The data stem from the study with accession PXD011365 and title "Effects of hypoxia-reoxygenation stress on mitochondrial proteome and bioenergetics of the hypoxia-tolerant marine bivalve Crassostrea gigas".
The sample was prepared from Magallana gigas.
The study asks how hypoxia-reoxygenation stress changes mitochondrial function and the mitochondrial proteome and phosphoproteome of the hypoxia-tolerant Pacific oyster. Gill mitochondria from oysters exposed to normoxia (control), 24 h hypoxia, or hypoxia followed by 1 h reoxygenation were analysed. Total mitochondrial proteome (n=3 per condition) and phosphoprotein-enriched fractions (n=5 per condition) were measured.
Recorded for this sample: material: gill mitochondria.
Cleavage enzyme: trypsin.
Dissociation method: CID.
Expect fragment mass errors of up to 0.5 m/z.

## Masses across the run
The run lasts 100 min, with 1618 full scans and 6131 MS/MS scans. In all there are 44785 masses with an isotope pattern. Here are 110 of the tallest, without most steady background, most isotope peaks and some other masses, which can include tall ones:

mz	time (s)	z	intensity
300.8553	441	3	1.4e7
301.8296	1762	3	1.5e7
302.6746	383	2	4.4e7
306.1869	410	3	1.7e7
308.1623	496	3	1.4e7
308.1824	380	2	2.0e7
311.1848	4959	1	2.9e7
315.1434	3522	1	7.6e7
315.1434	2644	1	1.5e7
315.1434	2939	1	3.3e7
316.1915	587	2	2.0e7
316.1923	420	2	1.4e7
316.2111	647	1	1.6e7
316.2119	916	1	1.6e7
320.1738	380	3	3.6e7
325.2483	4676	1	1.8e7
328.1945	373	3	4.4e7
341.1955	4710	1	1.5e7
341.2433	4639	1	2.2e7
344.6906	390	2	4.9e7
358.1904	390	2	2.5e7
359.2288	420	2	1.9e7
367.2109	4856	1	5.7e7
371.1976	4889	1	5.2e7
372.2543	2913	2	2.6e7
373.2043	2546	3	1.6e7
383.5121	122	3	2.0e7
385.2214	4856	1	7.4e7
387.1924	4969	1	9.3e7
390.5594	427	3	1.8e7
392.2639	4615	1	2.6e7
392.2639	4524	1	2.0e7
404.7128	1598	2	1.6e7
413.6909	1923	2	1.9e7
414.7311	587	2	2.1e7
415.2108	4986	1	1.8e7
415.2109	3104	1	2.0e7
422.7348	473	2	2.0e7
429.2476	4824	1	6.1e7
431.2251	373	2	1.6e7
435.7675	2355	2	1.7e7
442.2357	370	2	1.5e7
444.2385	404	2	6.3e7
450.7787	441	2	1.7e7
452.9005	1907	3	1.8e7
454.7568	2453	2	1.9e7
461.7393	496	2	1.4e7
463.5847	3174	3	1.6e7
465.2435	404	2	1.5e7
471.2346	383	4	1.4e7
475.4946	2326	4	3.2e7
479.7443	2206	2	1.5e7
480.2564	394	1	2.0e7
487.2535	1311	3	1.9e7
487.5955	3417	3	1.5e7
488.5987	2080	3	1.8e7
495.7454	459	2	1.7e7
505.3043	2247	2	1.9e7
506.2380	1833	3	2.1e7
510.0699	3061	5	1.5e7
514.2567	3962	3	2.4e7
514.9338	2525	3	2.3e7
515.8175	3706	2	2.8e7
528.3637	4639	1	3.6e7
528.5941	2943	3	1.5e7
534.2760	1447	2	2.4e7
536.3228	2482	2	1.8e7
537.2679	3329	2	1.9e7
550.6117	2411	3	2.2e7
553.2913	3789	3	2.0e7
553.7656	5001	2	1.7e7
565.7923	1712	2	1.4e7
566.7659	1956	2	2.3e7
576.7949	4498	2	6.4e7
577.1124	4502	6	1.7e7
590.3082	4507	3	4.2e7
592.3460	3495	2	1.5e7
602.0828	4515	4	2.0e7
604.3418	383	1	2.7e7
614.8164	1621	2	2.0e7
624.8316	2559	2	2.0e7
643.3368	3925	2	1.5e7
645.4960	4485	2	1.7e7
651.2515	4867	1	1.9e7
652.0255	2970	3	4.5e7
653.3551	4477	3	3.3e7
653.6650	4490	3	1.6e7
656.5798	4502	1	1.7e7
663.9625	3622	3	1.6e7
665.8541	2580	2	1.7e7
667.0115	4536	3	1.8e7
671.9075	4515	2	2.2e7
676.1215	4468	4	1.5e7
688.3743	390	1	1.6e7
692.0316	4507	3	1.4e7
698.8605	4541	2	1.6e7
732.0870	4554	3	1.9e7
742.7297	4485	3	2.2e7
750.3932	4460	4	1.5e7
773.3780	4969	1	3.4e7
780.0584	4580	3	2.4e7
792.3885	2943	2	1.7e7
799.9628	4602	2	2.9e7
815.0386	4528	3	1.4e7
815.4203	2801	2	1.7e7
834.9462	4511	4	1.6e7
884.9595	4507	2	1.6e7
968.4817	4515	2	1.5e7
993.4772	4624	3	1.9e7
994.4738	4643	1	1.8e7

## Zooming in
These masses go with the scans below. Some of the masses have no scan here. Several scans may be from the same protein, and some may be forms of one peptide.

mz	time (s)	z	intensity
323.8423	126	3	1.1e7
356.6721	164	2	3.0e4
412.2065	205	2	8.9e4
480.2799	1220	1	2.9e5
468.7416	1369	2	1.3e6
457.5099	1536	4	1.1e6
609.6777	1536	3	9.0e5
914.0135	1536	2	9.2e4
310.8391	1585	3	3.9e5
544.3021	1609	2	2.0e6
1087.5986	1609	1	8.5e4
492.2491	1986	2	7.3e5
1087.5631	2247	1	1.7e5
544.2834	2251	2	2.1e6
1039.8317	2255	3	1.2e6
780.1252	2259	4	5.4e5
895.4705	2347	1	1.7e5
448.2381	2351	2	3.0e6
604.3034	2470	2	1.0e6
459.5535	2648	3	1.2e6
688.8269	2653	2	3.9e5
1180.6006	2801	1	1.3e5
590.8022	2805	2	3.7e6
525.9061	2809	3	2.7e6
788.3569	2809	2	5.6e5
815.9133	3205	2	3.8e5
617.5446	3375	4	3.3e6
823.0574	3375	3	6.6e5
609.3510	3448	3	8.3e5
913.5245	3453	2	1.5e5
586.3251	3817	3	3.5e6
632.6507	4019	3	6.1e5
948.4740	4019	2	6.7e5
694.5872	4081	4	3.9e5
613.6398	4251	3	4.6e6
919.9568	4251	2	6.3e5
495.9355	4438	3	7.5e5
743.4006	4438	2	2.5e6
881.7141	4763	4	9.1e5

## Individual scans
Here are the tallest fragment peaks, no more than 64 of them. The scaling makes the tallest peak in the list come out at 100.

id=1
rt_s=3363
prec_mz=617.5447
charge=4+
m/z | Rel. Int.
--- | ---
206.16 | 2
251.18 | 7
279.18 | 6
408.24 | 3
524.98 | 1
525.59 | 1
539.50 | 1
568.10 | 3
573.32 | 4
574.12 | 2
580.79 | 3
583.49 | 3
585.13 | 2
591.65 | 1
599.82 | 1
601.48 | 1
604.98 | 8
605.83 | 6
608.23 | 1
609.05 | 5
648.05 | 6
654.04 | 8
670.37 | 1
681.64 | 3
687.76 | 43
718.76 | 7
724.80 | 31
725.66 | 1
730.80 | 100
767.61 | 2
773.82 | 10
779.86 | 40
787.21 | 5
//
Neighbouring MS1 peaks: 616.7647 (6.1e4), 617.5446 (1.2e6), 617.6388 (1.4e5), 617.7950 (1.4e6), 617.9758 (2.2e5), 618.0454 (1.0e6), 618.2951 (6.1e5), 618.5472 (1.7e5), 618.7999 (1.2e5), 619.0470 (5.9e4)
Proposed peptide: MFETEEKPNTDSPVWEKPFR
Estimated confidence: probable, 90%
Source protein: Extended synaptotagmin-2 (A0A8W8NU13, Magallana gigas)
Assignments:
| m/z | ion |
|---|---|
| 251.18 | a2 |
| 279.18 | b2 |
| 408.24 | b3 |
| 654.04 | y16+++ |
| 687.76 | y17+++ |
| 730.80 | y18+++ |
| 773.82 | y19-H2O+++ or y19-NH3+++ |
| 779.86 | y19+++ |
| 787.21 | y13++ |

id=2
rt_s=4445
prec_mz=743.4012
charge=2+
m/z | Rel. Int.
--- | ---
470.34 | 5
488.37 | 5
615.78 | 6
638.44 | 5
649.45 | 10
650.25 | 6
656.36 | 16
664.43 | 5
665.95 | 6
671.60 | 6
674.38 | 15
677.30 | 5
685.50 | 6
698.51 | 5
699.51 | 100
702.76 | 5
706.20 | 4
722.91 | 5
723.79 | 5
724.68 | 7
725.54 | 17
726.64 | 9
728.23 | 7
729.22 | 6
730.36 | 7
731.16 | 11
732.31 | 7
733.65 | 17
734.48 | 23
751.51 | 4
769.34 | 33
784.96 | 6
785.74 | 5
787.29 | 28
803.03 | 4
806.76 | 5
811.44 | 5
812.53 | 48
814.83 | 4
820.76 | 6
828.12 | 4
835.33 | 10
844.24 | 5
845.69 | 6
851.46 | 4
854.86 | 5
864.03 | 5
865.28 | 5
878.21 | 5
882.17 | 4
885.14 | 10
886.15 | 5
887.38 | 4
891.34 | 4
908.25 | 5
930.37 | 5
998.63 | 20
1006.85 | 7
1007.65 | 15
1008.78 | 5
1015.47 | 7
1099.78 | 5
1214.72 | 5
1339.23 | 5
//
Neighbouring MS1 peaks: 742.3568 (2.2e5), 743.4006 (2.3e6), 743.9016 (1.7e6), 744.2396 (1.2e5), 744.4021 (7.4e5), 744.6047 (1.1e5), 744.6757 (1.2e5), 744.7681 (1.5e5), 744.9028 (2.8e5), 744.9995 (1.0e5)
Proposed peptide: GTLDTWLPLENVK
Estimated confidence: secure, 99%
Source protein: Extended synaptotagmin-2 (A0A8W8NU13, Magallana gigas)
Assignments:
| m/z | ion |
|---|---|
| 470.34 | b5-H2O |
| 488.37 | b5 |
| 656.36 | b6-H2O |
| 664.43 | y11++ |
| 674.38 | b6 |
| 699.51 | y6 |
| 734.48 | parent-H2O++ |
| 769.34 | b7-H2O |
| 812.53 | y7 |
| 998.63 | y8 |
| 1099.78 | y9 |
| 1214.72 | y10 |

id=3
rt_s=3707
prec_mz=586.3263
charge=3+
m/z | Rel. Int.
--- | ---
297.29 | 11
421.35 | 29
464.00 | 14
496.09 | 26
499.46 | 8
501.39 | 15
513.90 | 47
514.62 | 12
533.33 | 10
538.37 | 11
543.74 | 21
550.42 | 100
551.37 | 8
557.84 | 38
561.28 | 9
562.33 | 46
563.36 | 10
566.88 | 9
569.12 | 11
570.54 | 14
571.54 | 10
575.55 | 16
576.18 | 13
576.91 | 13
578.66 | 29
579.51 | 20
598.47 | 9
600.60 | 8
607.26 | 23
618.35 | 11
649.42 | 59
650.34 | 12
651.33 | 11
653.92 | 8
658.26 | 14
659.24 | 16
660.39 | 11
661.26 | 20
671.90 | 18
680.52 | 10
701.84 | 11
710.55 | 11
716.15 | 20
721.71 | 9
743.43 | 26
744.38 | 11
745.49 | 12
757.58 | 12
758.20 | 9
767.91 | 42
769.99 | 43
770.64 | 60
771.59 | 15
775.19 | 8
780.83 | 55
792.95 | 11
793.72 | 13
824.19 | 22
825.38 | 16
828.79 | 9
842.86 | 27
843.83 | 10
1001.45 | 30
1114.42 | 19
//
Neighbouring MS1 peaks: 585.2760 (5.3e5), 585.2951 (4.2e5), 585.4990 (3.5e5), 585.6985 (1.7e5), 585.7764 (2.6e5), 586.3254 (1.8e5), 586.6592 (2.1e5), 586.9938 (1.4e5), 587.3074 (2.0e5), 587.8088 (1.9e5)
Proposed peptide: no confident match

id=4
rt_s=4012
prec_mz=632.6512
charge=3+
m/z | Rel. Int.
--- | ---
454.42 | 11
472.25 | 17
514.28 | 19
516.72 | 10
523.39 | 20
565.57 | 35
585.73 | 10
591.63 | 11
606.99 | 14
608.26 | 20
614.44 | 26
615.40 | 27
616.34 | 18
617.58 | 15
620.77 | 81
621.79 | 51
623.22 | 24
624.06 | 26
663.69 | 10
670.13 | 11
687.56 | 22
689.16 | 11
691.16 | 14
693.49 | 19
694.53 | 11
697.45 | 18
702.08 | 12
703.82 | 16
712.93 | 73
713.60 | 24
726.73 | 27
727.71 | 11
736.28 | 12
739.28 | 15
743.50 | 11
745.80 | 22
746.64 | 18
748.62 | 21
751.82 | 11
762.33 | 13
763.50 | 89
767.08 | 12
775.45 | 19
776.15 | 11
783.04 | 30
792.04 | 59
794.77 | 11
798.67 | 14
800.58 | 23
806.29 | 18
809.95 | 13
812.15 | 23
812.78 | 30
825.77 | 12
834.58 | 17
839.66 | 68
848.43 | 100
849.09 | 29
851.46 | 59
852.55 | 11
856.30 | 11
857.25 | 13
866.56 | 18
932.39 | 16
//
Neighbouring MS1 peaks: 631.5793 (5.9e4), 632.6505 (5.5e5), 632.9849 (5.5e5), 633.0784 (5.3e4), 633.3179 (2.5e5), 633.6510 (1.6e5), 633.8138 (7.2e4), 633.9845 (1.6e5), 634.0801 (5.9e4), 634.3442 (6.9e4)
Proposed peptide: SLLSAPDM(+15.99)TLDQNFSLK
Estimated confidence: secure, 99%
Source protein: Extended synaptotagmin-2 (A0A8W8NU13, Magallana gigas)
Assignments:
| m/z | ion |
|---|---|
| 472.25 | b5 |
| 523.39 | b10++ |
| 606.99 | y10++ |
| 608.26 | y5 |
| 702.08 | b13++ |
| 712.93 | y12++ |
| 736.28 | y6 |
| 748.62 | y13++ |
| 775.45 | b14++ |
| 792.04 | y14++ |
| 848.43 | y15++ |
| 851.46 | y7 |
| 852.55 | y7 13C |
| 932.39 | b9 |

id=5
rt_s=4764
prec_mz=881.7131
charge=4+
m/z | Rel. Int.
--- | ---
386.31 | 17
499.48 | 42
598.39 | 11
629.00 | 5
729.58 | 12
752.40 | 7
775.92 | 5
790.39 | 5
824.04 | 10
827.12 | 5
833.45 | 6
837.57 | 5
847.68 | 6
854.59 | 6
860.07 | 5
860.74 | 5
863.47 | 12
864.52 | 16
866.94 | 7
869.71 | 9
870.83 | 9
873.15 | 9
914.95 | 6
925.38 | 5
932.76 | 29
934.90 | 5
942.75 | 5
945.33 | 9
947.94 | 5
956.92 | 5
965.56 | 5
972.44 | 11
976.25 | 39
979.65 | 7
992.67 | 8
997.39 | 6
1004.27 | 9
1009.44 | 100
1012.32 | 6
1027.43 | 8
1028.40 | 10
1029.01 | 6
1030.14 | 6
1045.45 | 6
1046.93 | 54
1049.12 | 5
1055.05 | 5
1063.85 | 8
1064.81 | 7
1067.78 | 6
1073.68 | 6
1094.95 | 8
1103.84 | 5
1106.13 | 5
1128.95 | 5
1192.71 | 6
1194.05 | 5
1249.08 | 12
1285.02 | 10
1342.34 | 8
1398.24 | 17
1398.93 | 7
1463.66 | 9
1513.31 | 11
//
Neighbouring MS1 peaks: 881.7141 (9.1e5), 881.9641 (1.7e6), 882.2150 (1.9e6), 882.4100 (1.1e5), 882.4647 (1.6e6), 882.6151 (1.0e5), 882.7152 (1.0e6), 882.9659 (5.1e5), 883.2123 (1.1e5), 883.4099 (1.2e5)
Proposed peptide: GIADAFDLPGLREMVEDIIAEQIANIMVLPNR
Estimated confidence: probable, 90%
Source protein: Extended synaptotagmin-2 (A0A8W8NU13, Magallana gigas)
Assignments:
| m/z | ion |
|---|---|
| 386.31 | y3 |
| 499.48 | y4 |
| 598.39 | y5 |
| 729.58 | y6 |
| 972.44 | b18++ |
| 1009.44 | y9-H2O or b28+++ |
| 1028.40 | b19++ |
| 1128.95 | b21++ |
| 1192.71 | b22++ |
| 1249.08 | b23++ |
| 1285.02 | b24++ |
| 1398.24 | b26++ |
| 1463.66 | b27++ |
| 1513.31 | b28++ |

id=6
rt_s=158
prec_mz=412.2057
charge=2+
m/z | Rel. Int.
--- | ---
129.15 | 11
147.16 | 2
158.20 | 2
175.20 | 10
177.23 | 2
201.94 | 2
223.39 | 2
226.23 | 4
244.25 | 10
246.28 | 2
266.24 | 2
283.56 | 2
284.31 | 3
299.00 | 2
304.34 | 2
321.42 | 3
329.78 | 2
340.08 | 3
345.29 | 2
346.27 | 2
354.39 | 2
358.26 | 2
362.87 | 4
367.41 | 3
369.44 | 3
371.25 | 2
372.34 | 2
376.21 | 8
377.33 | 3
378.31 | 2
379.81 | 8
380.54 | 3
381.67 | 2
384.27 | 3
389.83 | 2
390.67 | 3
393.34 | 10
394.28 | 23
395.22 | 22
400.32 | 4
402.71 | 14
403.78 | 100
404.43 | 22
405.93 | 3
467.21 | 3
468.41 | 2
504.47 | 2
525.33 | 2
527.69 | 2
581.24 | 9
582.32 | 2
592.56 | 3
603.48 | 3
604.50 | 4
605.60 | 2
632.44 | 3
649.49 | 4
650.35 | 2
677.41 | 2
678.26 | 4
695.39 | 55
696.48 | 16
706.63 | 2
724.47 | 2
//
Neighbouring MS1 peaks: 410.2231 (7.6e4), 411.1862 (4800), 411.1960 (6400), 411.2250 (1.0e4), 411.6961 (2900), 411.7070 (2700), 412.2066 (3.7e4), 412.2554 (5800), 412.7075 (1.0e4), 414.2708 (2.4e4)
Proposed peptide: no confident match

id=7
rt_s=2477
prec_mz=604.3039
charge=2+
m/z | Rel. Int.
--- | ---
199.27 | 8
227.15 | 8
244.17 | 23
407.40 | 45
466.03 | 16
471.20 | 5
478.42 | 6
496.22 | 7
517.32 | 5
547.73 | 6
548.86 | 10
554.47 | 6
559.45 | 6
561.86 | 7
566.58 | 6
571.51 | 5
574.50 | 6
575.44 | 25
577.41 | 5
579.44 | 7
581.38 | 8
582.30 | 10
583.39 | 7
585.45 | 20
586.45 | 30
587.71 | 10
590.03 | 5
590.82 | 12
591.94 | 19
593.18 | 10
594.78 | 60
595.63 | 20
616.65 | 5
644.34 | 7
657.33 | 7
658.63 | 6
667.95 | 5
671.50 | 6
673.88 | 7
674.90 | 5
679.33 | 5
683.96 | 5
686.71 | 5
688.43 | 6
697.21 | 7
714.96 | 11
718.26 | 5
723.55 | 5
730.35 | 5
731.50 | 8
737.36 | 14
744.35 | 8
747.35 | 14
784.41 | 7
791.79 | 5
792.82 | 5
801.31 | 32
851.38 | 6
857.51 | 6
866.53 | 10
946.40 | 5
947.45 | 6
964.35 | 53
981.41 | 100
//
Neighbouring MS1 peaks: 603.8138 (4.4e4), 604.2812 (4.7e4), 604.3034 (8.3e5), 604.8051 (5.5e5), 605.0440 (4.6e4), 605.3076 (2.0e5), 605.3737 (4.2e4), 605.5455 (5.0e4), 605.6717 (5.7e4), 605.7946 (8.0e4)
Proposed peptide: LIDEQMAYPK
Estimated confidence: secure, 99%
Source protein: Carboxylic ester hydrolase (A0A8W8MF83, Magallana gigas)
Assignments:
| m/z | ion |
|---|---|
| 227.15 | b2 |
| 244.17 | y2 |
| 407.40 | y3 |
| 471.20 | b4 |
| 547.73 | y9++ |
| 581.38 | b5-H2O |
| 582.30 | b5-NH3 |
| 730.35 | b6 |
| 737.36 | y6 |
| 784.41 | b7-NH3 |
| 801.31 | b7 |
| 866.53 | y7 |
| 946.40 | b8-H2O |
| 947.45 | b8-NH3 |
| 964.35 | b8 |
| 981.41 | y8 |

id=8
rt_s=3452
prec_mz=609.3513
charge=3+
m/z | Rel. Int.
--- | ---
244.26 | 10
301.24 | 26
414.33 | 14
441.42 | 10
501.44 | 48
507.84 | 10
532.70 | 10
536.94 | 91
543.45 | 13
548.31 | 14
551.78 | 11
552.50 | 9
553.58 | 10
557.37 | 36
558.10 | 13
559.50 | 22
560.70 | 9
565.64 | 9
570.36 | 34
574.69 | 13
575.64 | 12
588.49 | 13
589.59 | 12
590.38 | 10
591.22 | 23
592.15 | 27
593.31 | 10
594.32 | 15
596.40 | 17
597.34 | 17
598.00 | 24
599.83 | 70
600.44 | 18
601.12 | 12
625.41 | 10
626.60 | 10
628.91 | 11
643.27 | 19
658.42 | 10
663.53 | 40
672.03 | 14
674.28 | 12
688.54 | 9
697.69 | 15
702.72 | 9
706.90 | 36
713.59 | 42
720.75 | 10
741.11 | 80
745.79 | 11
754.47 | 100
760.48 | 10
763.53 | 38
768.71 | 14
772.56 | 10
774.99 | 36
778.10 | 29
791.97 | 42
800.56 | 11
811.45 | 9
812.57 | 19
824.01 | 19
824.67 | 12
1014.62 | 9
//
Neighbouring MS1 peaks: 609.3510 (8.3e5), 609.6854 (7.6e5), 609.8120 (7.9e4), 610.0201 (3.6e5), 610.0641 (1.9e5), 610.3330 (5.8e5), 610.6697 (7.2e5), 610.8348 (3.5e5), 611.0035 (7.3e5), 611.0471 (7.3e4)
Proposed peptide: KQIAEPSPYVVLSLGPK
Estimated confidence: secure, 99%
Source protein: Extended synaptotagmin-2 (A0A8W8NU13, Magallana gigas)
Assignments:
| m/z | ion |
|---|---|
| 244.26 | y2 |
| 301.24 | y3 |
| 414.33 | y4 |
| 441.42 | b4 |
| 501.44 | y5 |
| 507.84 | b9++ |
| 536.94 | y10++ |
| 557.37 | b10++ |
| 570.36 | b5 |
| 596.40 | y6-H2O |
| 598.00 | b11-H2O++ |
| 628.91 | y12++ |
| 663.53 | b12++ |
| 706.90 | b13++ |
| 713.59 | y7 |
| 754.47 | b7 |
| 763.53 | b14++ |
| 791.97 | b15++ |
| 812.57 | y8 |
| 1014.62 | b9 |

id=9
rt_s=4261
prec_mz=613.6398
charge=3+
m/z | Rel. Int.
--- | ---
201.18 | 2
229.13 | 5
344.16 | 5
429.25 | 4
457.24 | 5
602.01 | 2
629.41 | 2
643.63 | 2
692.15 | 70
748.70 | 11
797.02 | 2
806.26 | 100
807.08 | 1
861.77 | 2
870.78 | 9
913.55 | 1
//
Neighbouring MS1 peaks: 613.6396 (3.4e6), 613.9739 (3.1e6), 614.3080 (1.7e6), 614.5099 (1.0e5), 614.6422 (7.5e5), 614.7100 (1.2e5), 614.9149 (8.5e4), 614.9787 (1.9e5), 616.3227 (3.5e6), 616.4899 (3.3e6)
Proposed peptide: VEDLPSWVHFPEVER
Estimated confidence: secure, 99%
Source protein: Extended synaptotagmin-2 (A0A8W8NU13, Magallana gigas)
Assignments:
| m/z | ion |
|---|---|
| 201.18 | a2 |
| 229.13 | b2 |
| 344.16 | b3 |
| 629.41 | y5 |
| 692.15 | y11++ |
| 748.70 | y12++ |
| 806.26 | y13++ |
| 870.78 | y14++ |
| 913.55 | y7 |

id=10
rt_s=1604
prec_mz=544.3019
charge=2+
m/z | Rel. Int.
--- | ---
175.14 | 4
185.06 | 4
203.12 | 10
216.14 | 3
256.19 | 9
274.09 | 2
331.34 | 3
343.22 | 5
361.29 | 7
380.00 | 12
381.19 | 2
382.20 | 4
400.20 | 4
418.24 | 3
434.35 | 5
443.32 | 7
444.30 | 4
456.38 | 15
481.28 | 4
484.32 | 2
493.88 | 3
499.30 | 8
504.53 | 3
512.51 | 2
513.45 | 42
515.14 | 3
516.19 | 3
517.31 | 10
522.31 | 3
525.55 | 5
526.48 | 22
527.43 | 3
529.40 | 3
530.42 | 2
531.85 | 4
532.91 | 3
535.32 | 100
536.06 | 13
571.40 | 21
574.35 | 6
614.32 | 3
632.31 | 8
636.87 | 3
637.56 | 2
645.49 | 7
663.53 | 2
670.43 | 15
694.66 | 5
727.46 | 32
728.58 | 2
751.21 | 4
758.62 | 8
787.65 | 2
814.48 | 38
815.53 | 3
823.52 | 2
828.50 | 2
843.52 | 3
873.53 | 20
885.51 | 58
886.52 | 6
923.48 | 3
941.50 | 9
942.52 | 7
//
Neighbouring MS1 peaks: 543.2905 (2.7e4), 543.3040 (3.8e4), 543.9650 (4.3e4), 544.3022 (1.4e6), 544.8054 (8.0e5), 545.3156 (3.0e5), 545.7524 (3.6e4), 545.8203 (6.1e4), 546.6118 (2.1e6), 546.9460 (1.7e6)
Proposed peptide: TTASGVDPVIK
Estimated confidence: secure, 99%
Source protein: Extended synaptotagmin-2 (A0A8W8NU13, Magallana gigas)
Assignments:
| m/z | ion |
|---|---|
| 175.14 | a2 |
| 185.06 | b2-H2O |
| 203.12 | b2 |
| 256.19 | b3-H2O |
| 274.09 | b3 |
| 343.22 | b4-H2O |
| 361.29 | b4 |
| 400.20 | b5-H2O |
| 418.24 | b5 |
| 443.32 | y9++ |
| 456.38 | y4 |
| 499.30 | b6-H2O |
| 517.31 | b6 |
| 535.32 | parent-H2O++ |
| 571.40 | y5 |
| 614.32 | b7-H2O |
| 632.31 | b7 |
| 670.43 | y6 |
| 727.46 | y7 |
| 728.58 | y7 13C |
| 814.48 | y8 |
| 815.53 | y8 13C |
| 828.50 | b9 |
| 885.51 | y9 |
| 886.52 | y9 13C |
| 923.48 | b10-H2O |
| 941.50 | b10 |
| 942.52 | b10 13C |

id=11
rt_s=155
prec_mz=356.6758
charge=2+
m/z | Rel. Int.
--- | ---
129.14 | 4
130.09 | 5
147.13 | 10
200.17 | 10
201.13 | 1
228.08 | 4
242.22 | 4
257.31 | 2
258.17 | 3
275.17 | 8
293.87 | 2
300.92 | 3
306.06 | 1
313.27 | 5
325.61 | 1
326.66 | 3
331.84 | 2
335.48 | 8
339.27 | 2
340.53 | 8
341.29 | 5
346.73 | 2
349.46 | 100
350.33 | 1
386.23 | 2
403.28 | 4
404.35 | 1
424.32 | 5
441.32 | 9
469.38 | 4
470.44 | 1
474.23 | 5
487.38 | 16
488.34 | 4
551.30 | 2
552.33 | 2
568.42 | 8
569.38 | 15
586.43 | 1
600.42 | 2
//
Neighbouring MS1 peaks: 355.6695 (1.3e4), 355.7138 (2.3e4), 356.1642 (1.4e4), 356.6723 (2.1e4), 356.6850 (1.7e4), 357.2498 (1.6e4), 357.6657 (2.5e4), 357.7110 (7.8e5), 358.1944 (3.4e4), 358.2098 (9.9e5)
Proposed peptide: none found

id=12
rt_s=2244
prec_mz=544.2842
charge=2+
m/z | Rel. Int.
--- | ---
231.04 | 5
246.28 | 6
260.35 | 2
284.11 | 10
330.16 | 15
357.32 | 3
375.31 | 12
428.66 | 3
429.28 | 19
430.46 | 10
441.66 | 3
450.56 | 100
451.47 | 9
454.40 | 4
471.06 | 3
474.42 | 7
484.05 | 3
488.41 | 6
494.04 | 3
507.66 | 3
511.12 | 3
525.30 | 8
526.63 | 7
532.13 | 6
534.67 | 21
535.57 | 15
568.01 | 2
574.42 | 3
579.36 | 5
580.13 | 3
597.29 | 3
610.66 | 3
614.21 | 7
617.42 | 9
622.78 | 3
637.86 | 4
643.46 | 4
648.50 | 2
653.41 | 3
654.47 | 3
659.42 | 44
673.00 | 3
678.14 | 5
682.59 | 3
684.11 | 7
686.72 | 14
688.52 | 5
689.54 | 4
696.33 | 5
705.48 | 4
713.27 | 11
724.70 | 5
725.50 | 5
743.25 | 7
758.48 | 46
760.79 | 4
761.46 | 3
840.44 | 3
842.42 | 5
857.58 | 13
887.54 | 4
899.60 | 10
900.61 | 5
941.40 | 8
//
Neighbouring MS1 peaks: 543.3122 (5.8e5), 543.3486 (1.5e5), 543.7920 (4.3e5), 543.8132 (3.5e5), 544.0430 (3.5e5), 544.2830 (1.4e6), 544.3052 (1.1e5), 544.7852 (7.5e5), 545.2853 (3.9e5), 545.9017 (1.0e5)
Proposed peptide: DDVVNAVEVK
Estimated confidence: secure, 99%
Source protein: Carboxylic ester hydrolase (A0A8W8MF83, Magallana gigas)
Assignments:
| m/z | ion |
|---|---|
| 231.04 | b2 |
| 246.28 | y2 |
| 330.16 | b3 |
| 375.31 | y3 |
| 429.28 | b4 |
| 474.42 | y4 |
| 525.30 | b5-H2O |
| 597.29 | b6-NH3 |
| 659.42 | y6 |
| 696.33 | b7-NH3 |
| 713.27 | b7 |
| 758.48 | y7 |
| 842.42 | b8 |
| 857.58 | y8 |
| 941.40 | b9 |

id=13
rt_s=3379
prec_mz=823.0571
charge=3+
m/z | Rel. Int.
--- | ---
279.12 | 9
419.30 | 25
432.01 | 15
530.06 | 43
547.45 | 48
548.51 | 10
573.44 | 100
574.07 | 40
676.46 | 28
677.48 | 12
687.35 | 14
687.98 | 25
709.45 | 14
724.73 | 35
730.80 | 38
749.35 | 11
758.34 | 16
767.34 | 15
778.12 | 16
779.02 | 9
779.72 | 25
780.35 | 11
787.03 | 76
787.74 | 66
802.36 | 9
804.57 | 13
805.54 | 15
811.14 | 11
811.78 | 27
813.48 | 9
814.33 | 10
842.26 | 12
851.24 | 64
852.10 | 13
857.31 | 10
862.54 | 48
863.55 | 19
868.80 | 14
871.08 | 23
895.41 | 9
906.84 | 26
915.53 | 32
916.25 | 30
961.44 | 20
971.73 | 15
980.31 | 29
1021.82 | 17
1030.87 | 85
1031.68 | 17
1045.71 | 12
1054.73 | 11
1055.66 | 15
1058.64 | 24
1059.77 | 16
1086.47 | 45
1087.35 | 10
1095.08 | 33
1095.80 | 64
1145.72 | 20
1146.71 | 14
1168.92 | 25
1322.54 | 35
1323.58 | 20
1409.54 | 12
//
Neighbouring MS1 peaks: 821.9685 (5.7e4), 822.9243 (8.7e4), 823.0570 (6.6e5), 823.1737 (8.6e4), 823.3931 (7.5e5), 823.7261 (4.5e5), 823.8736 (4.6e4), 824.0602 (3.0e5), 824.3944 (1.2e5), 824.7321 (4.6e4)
Same neutral mass as scan 1, at another charge and at about the same time. Recurring here: scan 1's b2, y13++, y18+++ and y19+++.
Proposed peptide: MFETEEKPNTDSPVWEKPFR
Estimated confidence: secure, 99%
Source protein: Extended synaptotagmin-2 (A0A8W8NU13, Magallana gigas)
Assignments:
| m/z | ion |
|---|---|
| 279.12 | b2 |
| 419.30 | y3 |
| 432.01 | y6++ |
| 530.06 | y8++ |
| 547.45 | y4 |
| 548.51 | y4 13C |
| 573.44 | y9++ |
| 676.46 | y5 |
| 677.48 | y5 13C |
| 730.80 | y18+++ |
| 749.35 | b6-H2O |
| 767.34 | b6 |
| 778.12 | y13-H2O++ |
| 779.72 | y19+++ |
| 787.03 | y13++ |
| 851.24 | y14++ |
| 862.54 | y6 |
| 863.55 | y6 13C |
| 895.41 | b7 |
| 915.53 | y15++ |
| 980.31 | y16++ |
| 1030.87 | y17++ |
| 1058.64 | y8 |
| 1059.77 | y8 13C |
| 1095.08 | y18++ |
| 1145.72 | y9 |
| 1146.71 | y9 13C |
| 1168.92 | y19++ |
| 1322.54 | b11 |
| 1323.58 | b11 13C |
| 1409.54 | b12 |

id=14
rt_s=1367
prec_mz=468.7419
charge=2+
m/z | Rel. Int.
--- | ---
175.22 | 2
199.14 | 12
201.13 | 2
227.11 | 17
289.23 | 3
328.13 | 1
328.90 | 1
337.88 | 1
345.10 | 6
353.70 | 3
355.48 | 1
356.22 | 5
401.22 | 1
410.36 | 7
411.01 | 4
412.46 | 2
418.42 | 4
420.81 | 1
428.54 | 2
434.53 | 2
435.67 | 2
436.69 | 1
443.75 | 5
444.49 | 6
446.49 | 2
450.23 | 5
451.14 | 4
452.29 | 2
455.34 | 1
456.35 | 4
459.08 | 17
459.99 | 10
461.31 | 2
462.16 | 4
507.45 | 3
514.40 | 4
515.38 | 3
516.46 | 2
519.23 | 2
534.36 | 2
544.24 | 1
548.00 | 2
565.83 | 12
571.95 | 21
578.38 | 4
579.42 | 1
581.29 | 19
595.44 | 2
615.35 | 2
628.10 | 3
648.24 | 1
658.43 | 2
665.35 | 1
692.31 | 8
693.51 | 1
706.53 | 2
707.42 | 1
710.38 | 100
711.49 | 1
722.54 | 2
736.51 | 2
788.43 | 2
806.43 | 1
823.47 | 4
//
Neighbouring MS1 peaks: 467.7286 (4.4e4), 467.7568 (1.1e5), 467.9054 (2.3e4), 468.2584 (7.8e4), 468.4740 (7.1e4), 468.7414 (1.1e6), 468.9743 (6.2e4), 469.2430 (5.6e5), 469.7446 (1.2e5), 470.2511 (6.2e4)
Proposed peptide: IIEYENR
Estimated confidence: secure, 98%
Source protein: Calcium-binding atopy-related autoantigen 1 (CGI_10026057, K1PZM6, Magallana gigas)
Assignments:
| m/z | ion |
|---|---|
| 199.14 | a2 |
| 227.11 | b2 |
| 289.23 | y2 |
| 356.22 | b3 |
| 581.29 | y4 |
| 692.31 | y5-H2O |
| 693.51 | y5-H2O 13C |
| 710.38 | y5 |
| 711.49 | y5 13C |
| 823.47 | y6 |

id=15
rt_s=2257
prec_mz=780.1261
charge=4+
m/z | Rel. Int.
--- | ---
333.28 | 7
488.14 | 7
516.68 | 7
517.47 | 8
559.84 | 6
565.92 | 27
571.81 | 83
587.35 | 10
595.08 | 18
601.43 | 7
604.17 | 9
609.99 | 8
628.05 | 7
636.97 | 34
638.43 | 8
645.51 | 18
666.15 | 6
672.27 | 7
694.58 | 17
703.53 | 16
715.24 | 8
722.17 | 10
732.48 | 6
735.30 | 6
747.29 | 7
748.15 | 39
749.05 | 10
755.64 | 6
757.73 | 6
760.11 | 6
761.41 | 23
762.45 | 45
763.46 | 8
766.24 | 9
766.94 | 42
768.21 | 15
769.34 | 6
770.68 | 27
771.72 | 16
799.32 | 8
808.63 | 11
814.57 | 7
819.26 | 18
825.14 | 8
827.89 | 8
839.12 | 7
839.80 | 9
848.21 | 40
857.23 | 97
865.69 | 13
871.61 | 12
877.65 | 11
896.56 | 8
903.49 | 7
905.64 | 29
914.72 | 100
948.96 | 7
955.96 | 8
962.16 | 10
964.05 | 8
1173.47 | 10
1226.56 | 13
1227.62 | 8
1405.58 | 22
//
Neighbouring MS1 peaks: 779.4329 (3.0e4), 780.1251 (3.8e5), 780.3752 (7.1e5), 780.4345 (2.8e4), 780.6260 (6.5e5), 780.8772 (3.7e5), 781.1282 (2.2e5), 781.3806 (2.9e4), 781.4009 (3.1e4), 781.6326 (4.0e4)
Proposed peptide: SEGTILNTNSSSVDPPAAQKEGTTSPDSAQK
Estimated confidence: probable, 90%
Source protein: Extended synaptotagmin-2 (A0A8W8NU13, Magallana gigas)
Assignments:
| m/z | ion |
|---|---|
| 488.14 | b5 |
| 571.81 | y17+++ |
| 601.43 | b6 |
| 645.51 | y6 |
| 672.27 | y20+++ |
| 703.53 | b14++ |
| 732.48 | y7 |
| 760.11 | y15++ |
| 768.21 | y23+++ |
| 808.63 | y16++ |
| 839.80 | y25+++ |
| 848.21 | y17-H2O++ |
| 857.23 | y17++ |
| 871.61 | b18++ |
| 877.65 | y26+++ |
| 905.64 | y18-H2O++ |
| 914.72 | y18++ |
| 948.96 | y28+++ |
| 964.05 | y19++ |
| 1173.47 | b12-H2O |
| 1405.58 | b14 |

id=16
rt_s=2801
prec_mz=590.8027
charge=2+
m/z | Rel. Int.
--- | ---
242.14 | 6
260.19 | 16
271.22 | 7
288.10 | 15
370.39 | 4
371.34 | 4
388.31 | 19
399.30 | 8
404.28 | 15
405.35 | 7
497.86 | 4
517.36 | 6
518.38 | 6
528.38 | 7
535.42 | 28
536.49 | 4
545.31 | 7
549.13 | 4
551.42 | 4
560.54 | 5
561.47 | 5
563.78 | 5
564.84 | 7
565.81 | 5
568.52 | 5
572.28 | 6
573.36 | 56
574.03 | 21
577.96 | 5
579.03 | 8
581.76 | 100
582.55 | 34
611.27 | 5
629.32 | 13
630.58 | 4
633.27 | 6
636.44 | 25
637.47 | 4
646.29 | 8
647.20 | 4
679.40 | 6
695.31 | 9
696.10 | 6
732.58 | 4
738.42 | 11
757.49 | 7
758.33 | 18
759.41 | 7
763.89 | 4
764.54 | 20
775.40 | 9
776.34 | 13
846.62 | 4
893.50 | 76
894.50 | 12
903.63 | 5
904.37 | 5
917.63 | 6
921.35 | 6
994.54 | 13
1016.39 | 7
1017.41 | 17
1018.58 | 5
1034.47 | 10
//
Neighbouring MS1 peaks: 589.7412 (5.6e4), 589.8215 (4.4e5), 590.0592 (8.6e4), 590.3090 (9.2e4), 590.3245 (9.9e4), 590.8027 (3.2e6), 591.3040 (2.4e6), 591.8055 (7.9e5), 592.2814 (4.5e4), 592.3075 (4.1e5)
Proposed peptide: WTEQTFQIK
Estimated confidence: secure, 99%
Source protein: Calnexin (A0A8W8L8I4, Magallana gigas)
Assignments:
| m/z | ion |
|---|---|
| 242.14 | y2-H2O |
| 260.19 | y2 or a2 |
| 288.10 | b2 |
| 388.31 | y3 |
| 399.30 | b3-H2O |
| 497.86 | y8++ |
| 535.42 | y4 |
| 536.49 | y4 13C |
| 545.31 | b4 |
| 581.76 | parent-H2O++ |
| 629.32 | b5-NH3 |
| 636.44 | y5 |
| 637.47 | y5 13C |
| 646.29 | b5 |
| 647.20 | b5 13C |
| 764.54 | y6 |
| 775.40 | b6-H2O |
| 776.34 | b6-NH3 |
| 893.50 | y7 |
| 894.50 | y7 13C |
| 904.37 | b7-NH3 |
| 921.35 | b7 |
| 994.54 | y8 |
| 1017.41 | b8-NH3 |
| 1018.58 | b8-NH3 13C |
| 1034.47 | b8 |

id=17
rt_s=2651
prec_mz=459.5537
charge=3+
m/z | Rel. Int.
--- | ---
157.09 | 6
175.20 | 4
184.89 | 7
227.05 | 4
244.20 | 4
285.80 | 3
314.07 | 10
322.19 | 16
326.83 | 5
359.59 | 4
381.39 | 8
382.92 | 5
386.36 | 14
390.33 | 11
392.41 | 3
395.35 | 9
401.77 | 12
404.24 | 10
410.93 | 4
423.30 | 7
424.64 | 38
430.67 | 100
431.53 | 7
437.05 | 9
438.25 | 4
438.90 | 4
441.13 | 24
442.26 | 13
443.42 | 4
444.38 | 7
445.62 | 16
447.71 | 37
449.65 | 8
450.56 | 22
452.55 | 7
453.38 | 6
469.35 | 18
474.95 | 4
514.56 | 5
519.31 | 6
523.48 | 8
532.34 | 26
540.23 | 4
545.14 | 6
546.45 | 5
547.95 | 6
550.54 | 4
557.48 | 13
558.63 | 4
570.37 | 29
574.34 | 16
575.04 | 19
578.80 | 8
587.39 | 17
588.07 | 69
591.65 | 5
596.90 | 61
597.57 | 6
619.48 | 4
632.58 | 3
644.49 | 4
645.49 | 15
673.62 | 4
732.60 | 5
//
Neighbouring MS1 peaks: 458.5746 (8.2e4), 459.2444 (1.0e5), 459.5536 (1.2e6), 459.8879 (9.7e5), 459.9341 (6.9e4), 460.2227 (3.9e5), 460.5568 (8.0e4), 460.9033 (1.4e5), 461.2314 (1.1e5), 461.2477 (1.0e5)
Proposed peptide: SPEDKSYTFFR
Estimated confidence: secure, 99%
Source protein: Carboxylic ester hydrolase (A0A8W8MF83, Magallana gigas)
Assignments:
| m/z | ion |
|---|---|
| 175.20 | y1 |
| 322.19 | y2 |
| 395.35 | b7-H2O++ |
| 404.24 | b7++ |
| 410.93 | y6++ |
| 430.67 | y10+++ |
| 469.35 | y3 |
| 474.95 | y7++ |
| 523.48 | y8-H2O++ |
| 532.34 | y8++ |
| 557.48 | b5 |
| 558.63 | b5 13C |
| 570.37 | y4 |
| 588.07 | y9-H2O++ |
| 596.90 | y9++ |
| 644.49 | b6 |
| 645.49 | y10++ |

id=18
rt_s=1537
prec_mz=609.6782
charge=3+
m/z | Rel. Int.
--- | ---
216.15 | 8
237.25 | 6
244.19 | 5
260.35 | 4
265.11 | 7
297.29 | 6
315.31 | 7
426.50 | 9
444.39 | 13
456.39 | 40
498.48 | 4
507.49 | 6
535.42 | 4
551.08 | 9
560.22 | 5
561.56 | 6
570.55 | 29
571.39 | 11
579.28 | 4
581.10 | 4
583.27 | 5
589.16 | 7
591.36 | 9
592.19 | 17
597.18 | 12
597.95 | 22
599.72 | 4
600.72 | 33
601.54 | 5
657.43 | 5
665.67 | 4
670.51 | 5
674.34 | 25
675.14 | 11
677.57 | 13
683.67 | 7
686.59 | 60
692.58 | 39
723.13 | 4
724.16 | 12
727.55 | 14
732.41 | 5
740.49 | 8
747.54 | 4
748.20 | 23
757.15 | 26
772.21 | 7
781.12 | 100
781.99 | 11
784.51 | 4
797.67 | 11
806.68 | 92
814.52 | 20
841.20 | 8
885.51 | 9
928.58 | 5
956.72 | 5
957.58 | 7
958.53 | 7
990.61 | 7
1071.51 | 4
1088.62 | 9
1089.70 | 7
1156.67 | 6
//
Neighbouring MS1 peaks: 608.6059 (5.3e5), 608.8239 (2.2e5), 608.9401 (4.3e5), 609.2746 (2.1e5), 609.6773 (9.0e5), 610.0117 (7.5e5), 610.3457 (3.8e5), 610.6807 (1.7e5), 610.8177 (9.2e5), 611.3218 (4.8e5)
Against scan 10, this peptide measures about 739.42 Da heavier. Recurring here: scan 10's y4, y5, y6, y7, y8 and y9.
Proposed peptide: SKVEPAKTTASGVDPVIK
Estimated confidence: secure, 99%
Source protein: Extended synaptotagmin-2 (A0A8W8NU13, Magallana gigas)
Assignments:
| m/z | ion |
|---|---|
| 216.15 | b2 |
| 260.35 | y2 |
| 297.29 | b3-H2O |
| 315.31 | b3 |
| 444.39 | b4 |
| 456.39 | y4 |
| 507.49 | b10++ |
| 551.08 | b11++ |
| 570.55 | b12-H2O++ |
| 571.39 | y5 |
| 579.28 | b12++ |
| 670.51 | y6 |
| 677.57 | b14-H2O++ |
| 686.59 | b14++ |
| 692.58 | y14++ |
| 727.55 | y7 |
| 740.49 | b7 |
| 748.20 | y15-H2O++ |
| 757.15 | y15++ |
| 784.51 | b16++ |
| 797.67 | y16-H2O++ |
| 806.68 | y16++ |
| 814.52 | y8 |
| 841.20 | b17++ |
| 885.51 | y9 |

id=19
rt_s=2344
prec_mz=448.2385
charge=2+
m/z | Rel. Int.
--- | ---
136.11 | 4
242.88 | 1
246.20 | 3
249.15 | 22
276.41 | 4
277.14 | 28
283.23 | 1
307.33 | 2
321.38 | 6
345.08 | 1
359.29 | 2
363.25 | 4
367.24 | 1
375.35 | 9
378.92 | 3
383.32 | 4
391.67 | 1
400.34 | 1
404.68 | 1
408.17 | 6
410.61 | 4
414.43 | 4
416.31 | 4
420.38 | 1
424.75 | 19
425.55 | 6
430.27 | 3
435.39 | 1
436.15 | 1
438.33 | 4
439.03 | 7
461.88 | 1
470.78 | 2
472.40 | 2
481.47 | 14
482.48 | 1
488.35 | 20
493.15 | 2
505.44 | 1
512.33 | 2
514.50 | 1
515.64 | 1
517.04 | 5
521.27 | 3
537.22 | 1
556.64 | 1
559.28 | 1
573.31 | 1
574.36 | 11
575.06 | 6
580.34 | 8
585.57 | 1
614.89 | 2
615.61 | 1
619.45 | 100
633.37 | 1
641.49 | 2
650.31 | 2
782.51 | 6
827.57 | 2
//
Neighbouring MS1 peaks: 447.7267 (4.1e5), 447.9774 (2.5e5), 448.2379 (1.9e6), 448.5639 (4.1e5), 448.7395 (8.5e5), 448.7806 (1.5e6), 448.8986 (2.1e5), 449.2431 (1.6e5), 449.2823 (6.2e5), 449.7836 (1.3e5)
Proposed peptide: IYMIEAR
Estimated confidence: secure, 98%
Source protein: Extended synaptotagmin-2 (A0A8W8NU13, Magallana gigas)
Assignments:
| m/z | ion |
|---|---|
| 136.11 | immonium Y |
| 246.20 | y2 |
| 249.15 | a2 |
| 277.14 | b2 |
| 375.35 | y3 |
| 408.17 | b3 |
| 488.35 | y4 |
| 521.27 | b4 |
| 619.45 | y5 |
| 782.51 | y6 |

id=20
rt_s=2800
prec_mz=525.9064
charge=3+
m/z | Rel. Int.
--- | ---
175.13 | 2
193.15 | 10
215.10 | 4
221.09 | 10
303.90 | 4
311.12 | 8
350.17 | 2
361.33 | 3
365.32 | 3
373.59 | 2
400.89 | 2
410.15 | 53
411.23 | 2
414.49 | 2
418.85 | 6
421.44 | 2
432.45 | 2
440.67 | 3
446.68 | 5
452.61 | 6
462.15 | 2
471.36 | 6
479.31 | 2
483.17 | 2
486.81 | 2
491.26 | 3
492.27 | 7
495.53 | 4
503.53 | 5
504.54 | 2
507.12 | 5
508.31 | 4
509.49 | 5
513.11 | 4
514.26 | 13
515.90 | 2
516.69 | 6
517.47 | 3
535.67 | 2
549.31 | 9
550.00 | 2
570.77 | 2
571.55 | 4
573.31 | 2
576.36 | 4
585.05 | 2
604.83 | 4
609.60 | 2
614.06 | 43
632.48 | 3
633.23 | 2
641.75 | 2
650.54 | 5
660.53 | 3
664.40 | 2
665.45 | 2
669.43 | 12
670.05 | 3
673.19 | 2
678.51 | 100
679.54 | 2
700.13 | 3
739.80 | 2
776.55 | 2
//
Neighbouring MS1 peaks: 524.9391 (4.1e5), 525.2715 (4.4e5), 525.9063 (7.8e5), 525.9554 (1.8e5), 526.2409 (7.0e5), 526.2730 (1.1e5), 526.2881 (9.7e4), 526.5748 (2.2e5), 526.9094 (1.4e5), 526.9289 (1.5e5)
Proposed peptide: GYEENFDDGKVFR
Estimated confidence: secure, 99%
Source protein: Carboxylic ester hydrolase (A0A8W8MF83, Magallana gigas)
Assignments:
| m/z | ion |
|---|---|
| 193.15 | a2 |
| 221.09 | b2 |
| 350.17 | b3 |
| 492.27 | y8++ |
| 514.26 | b9++ |
| 549.31 | y4 or y9++ |
| 614.06 | y10++ |
| 669.43 | y11-H2O++ |
| 678.51 | y11++ |

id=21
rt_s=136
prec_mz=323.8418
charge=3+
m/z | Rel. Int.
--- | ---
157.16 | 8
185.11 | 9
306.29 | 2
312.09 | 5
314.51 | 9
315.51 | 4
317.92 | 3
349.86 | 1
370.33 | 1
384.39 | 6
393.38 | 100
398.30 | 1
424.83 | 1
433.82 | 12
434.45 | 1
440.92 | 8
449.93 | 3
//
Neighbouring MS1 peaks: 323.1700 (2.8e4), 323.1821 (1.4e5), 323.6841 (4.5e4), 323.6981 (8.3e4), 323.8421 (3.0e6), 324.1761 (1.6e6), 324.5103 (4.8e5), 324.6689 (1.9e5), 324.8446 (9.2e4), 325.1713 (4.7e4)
Proposed peptide: no reliable match

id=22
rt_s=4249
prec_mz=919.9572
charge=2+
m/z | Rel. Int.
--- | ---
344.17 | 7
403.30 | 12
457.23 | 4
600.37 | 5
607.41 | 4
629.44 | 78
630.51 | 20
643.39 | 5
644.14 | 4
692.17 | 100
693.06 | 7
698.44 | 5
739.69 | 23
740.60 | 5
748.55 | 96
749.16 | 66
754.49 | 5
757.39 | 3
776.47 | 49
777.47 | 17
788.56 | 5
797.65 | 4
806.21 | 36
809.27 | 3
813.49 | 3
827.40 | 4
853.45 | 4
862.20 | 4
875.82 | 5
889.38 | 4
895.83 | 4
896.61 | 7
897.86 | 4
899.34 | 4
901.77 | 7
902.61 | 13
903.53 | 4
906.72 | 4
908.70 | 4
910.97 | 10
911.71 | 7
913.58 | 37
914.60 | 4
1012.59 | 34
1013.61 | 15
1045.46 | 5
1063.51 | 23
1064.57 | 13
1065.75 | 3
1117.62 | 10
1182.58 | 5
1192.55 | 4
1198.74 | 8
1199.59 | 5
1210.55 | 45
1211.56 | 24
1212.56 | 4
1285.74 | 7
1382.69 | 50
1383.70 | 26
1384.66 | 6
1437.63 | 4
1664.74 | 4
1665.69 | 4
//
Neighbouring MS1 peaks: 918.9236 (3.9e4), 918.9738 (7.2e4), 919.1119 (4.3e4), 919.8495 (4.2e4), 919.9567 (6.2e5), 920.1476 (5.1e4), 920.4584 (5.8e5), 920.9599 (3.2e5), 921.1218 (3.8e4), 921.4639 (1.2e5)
The same neutral mass as scan 9, at another charge and at about the same time. Shared peaks include scan 9's b3, y5, y7, y11++, y12++ and y13++.
Proposed peptide: VEDLPSWVHFPEVER
Estimated confidence: secure, 99%
Source protein: Extended synaptotagmin-2 (A0A8W8NU13, Magallana gigas)
Assignments:
| m/z | ion |
|---|---|
| 344.17 | b3 |
| 403.30 | y3 |
| 457.23 | b4 |
| 629.44 | y5 |
| 630.51 | y5 13C |
| 643.39 | y10++ |
| 692.17 | y11++ |
| 739.69 | y12-H2O++ |
| 748.55 | y12++ |
| 776.47 | y6 |
| 777.47 | y6 13C |
| 806.21 | y13++ |
| 827.40 | b7 |
| 896.61 | y7-NH3 |
| 908.70 | b8-H2O |
| 910.97 | parent-H2O++ |
| 913.58 | y7 |
| 914.60 | y7 13C |
| 1012.59 | y8 |
| 1013.61 | y8 13C |
| 1045.46 | b9-H2O |
| 1063.51 | b9 |
| 1064.57 | b9 13C |
| 1182.58 | a10 |
| 1192.55 | b10-H2O |
| 1198.74 | y9 |
| 1199.59 | y9 13C |
| 1210.55 | b10 |
| 1211.56 | b10 13C |
| 1285.74 | y10 |
| 1382.69 | y11 |
| 1383.70 | y11 13C |
| 1664.74 | b14 |
| 1665.69 | b14 13C |

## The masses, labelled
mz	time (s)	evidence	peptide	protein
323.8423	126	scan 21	unassigned	-
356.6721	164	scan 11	unassigned	-
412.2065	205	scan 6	unassigned	-
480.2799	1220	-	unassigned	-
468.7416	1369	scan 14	IIEYENR	Calcium-binding atopy-related autoantigen 1 (K1PZM6)
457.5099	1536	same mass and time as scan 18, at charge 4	SKVEPAKTTASGVDPVIK	Extended synaptotagmin-2 (A0A8W8NU13)
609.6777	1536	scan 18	SKVEPAKTTASGVDPVIK	Extended synaptotagmin-2 (A0A8W8NU13)
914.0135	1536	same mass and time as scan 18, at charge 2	SKVEPAKTTASGVDPVIK	Extended synaptotagmin-2 (A0A8W8NU13)
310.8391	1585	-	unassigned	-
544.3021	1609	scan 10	TTASGVDPVIK	Extended synaptotagmin-2 (A0A8W8NU13)
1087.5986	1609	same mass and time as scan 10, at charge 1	TTASGVDPVIK	Extended synaptotagmin-2 (A0A8W8NU13)
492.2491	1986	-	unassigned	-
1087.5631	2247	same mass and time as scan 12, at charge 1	DDVVNAVEVK	Carboxylic ester hydrolase (A0A8W8MF83)
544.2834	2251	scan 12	DDVVNAVEVK	Carboxylic ester hydrolase (A0A8W8MF83)
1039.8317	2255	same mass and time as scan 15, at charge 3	SEGTILNTNSSSVDPPAAQKEGTTSPDSAQK	Extended synaptotagmin-2 (A0A8W8NU13)
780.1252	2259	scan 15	SEGTILNTNSSSVDPPAAQKEGTTSPDSAQK	Extended synaptotagmin-2 (A0A8W8NU13)
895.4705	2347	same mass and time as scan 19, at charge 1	IYMIEAR	Extended synaptotagmin-2 (A0A8W8NU13)
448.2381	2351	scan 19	IYMIEAR	Extended synaptotagmin-2 (A0A8W8NU13)
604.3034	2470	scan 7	LIDEQMAYPK	Carboxylic ester hydrolase (A0A8W8MF83)
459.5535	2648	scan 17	SPEDKSYTFFR	Carboxylic ester hydrolase (A0A8W8MF83)
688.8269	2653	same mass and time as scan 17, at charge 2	SPEDKSYTFFR	Carboxylic ester hydrolase (A0A8W8MF83)
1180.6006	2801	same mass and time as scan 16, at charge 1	WTEQTFQIK	Calnexin (A0A8W8L8I4)
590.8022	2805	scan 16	WTEQTFQIK	Calnexin (A0A8W8L8I4)
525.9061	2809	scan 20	GYEENFDDGKVFR	Carboxylic ester hydrolase (A0A8W8MF83)
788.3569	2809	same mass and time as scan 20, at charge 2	GYEENFDDGKVFR	Carboxylic ester hydrolase (A0A8W8MF83)
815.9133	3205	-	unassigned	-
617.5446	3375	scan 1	MFETEEKPNTDSPVWEKPFR	Extended synaptotagmin-2 (A0A8W8NU13)
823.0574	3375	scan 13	MFETEEKPNTDSPVWEKPFR	Extended synaptotagmin-2 (A0A8W8NU13)
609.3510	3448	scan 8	KQIAEPSPYVVLSLGPK	Extended synaptotagmin-2 (A0A8W8NU13)
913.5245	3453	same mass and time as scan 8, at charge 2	KQIAEPSPYVVLSLGPK	Extended synaptotagmin-2 (A0A8W8NU13)
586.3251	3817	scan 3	unassigned	-
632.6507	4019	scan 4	SLLSAPDM(+15.99)TLDQNFSLK	Extended synaptotagmin-2 (A0A8W8NU13)
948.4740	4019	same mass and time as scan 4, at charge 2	SLLSAPDM(+15.99)TLDQNFSLK	Extended synaptotagmin-2 (A0A8W8NU13)
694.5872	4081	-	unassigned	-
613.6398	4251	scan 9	VEDLPSWVHFPEVER	Extended synaptotagmin-2 (A0A8W8NU13)
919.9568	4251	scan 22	VEDLPSWVHFPEVER	Extended synaptotagmin-2 (A0A8W8NU13)
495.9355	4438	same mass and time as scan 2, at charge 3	GTLDTWLPLENVK	Extended synaptotagmin-2 (A0A8W8NU13)
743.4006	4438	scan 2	GTLDTWLPLENVK	Extended synaptotagmin-2 (A0A8W8NU13)
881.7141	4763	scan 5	GIADAFDLPGLREMVEDIIAEQIANIMVLPNR	Extended synaptotagmin-2 (A0A8W8NU13)

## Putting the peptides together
- Scans 1, 2, 4, 5, 8, 9, 10, 13, 15, 18, 19 and 22: 10 peptides of Extended synaptotagmin-2 (A0A8W8NU13, Magallana gigas). These scans cover residues 88-102, 239-270, 295-301, 388-400, 453-489, 530-546 and 573-621 of its 822 residues.
- Scans 7, 12, 17 and 20: 4 peptides of Carboxylic ester hydrolase (A0A8W8MF83, Magallana gigas). These scans cover residues 41-50, 58-70 and 337-357 of its 595 residues.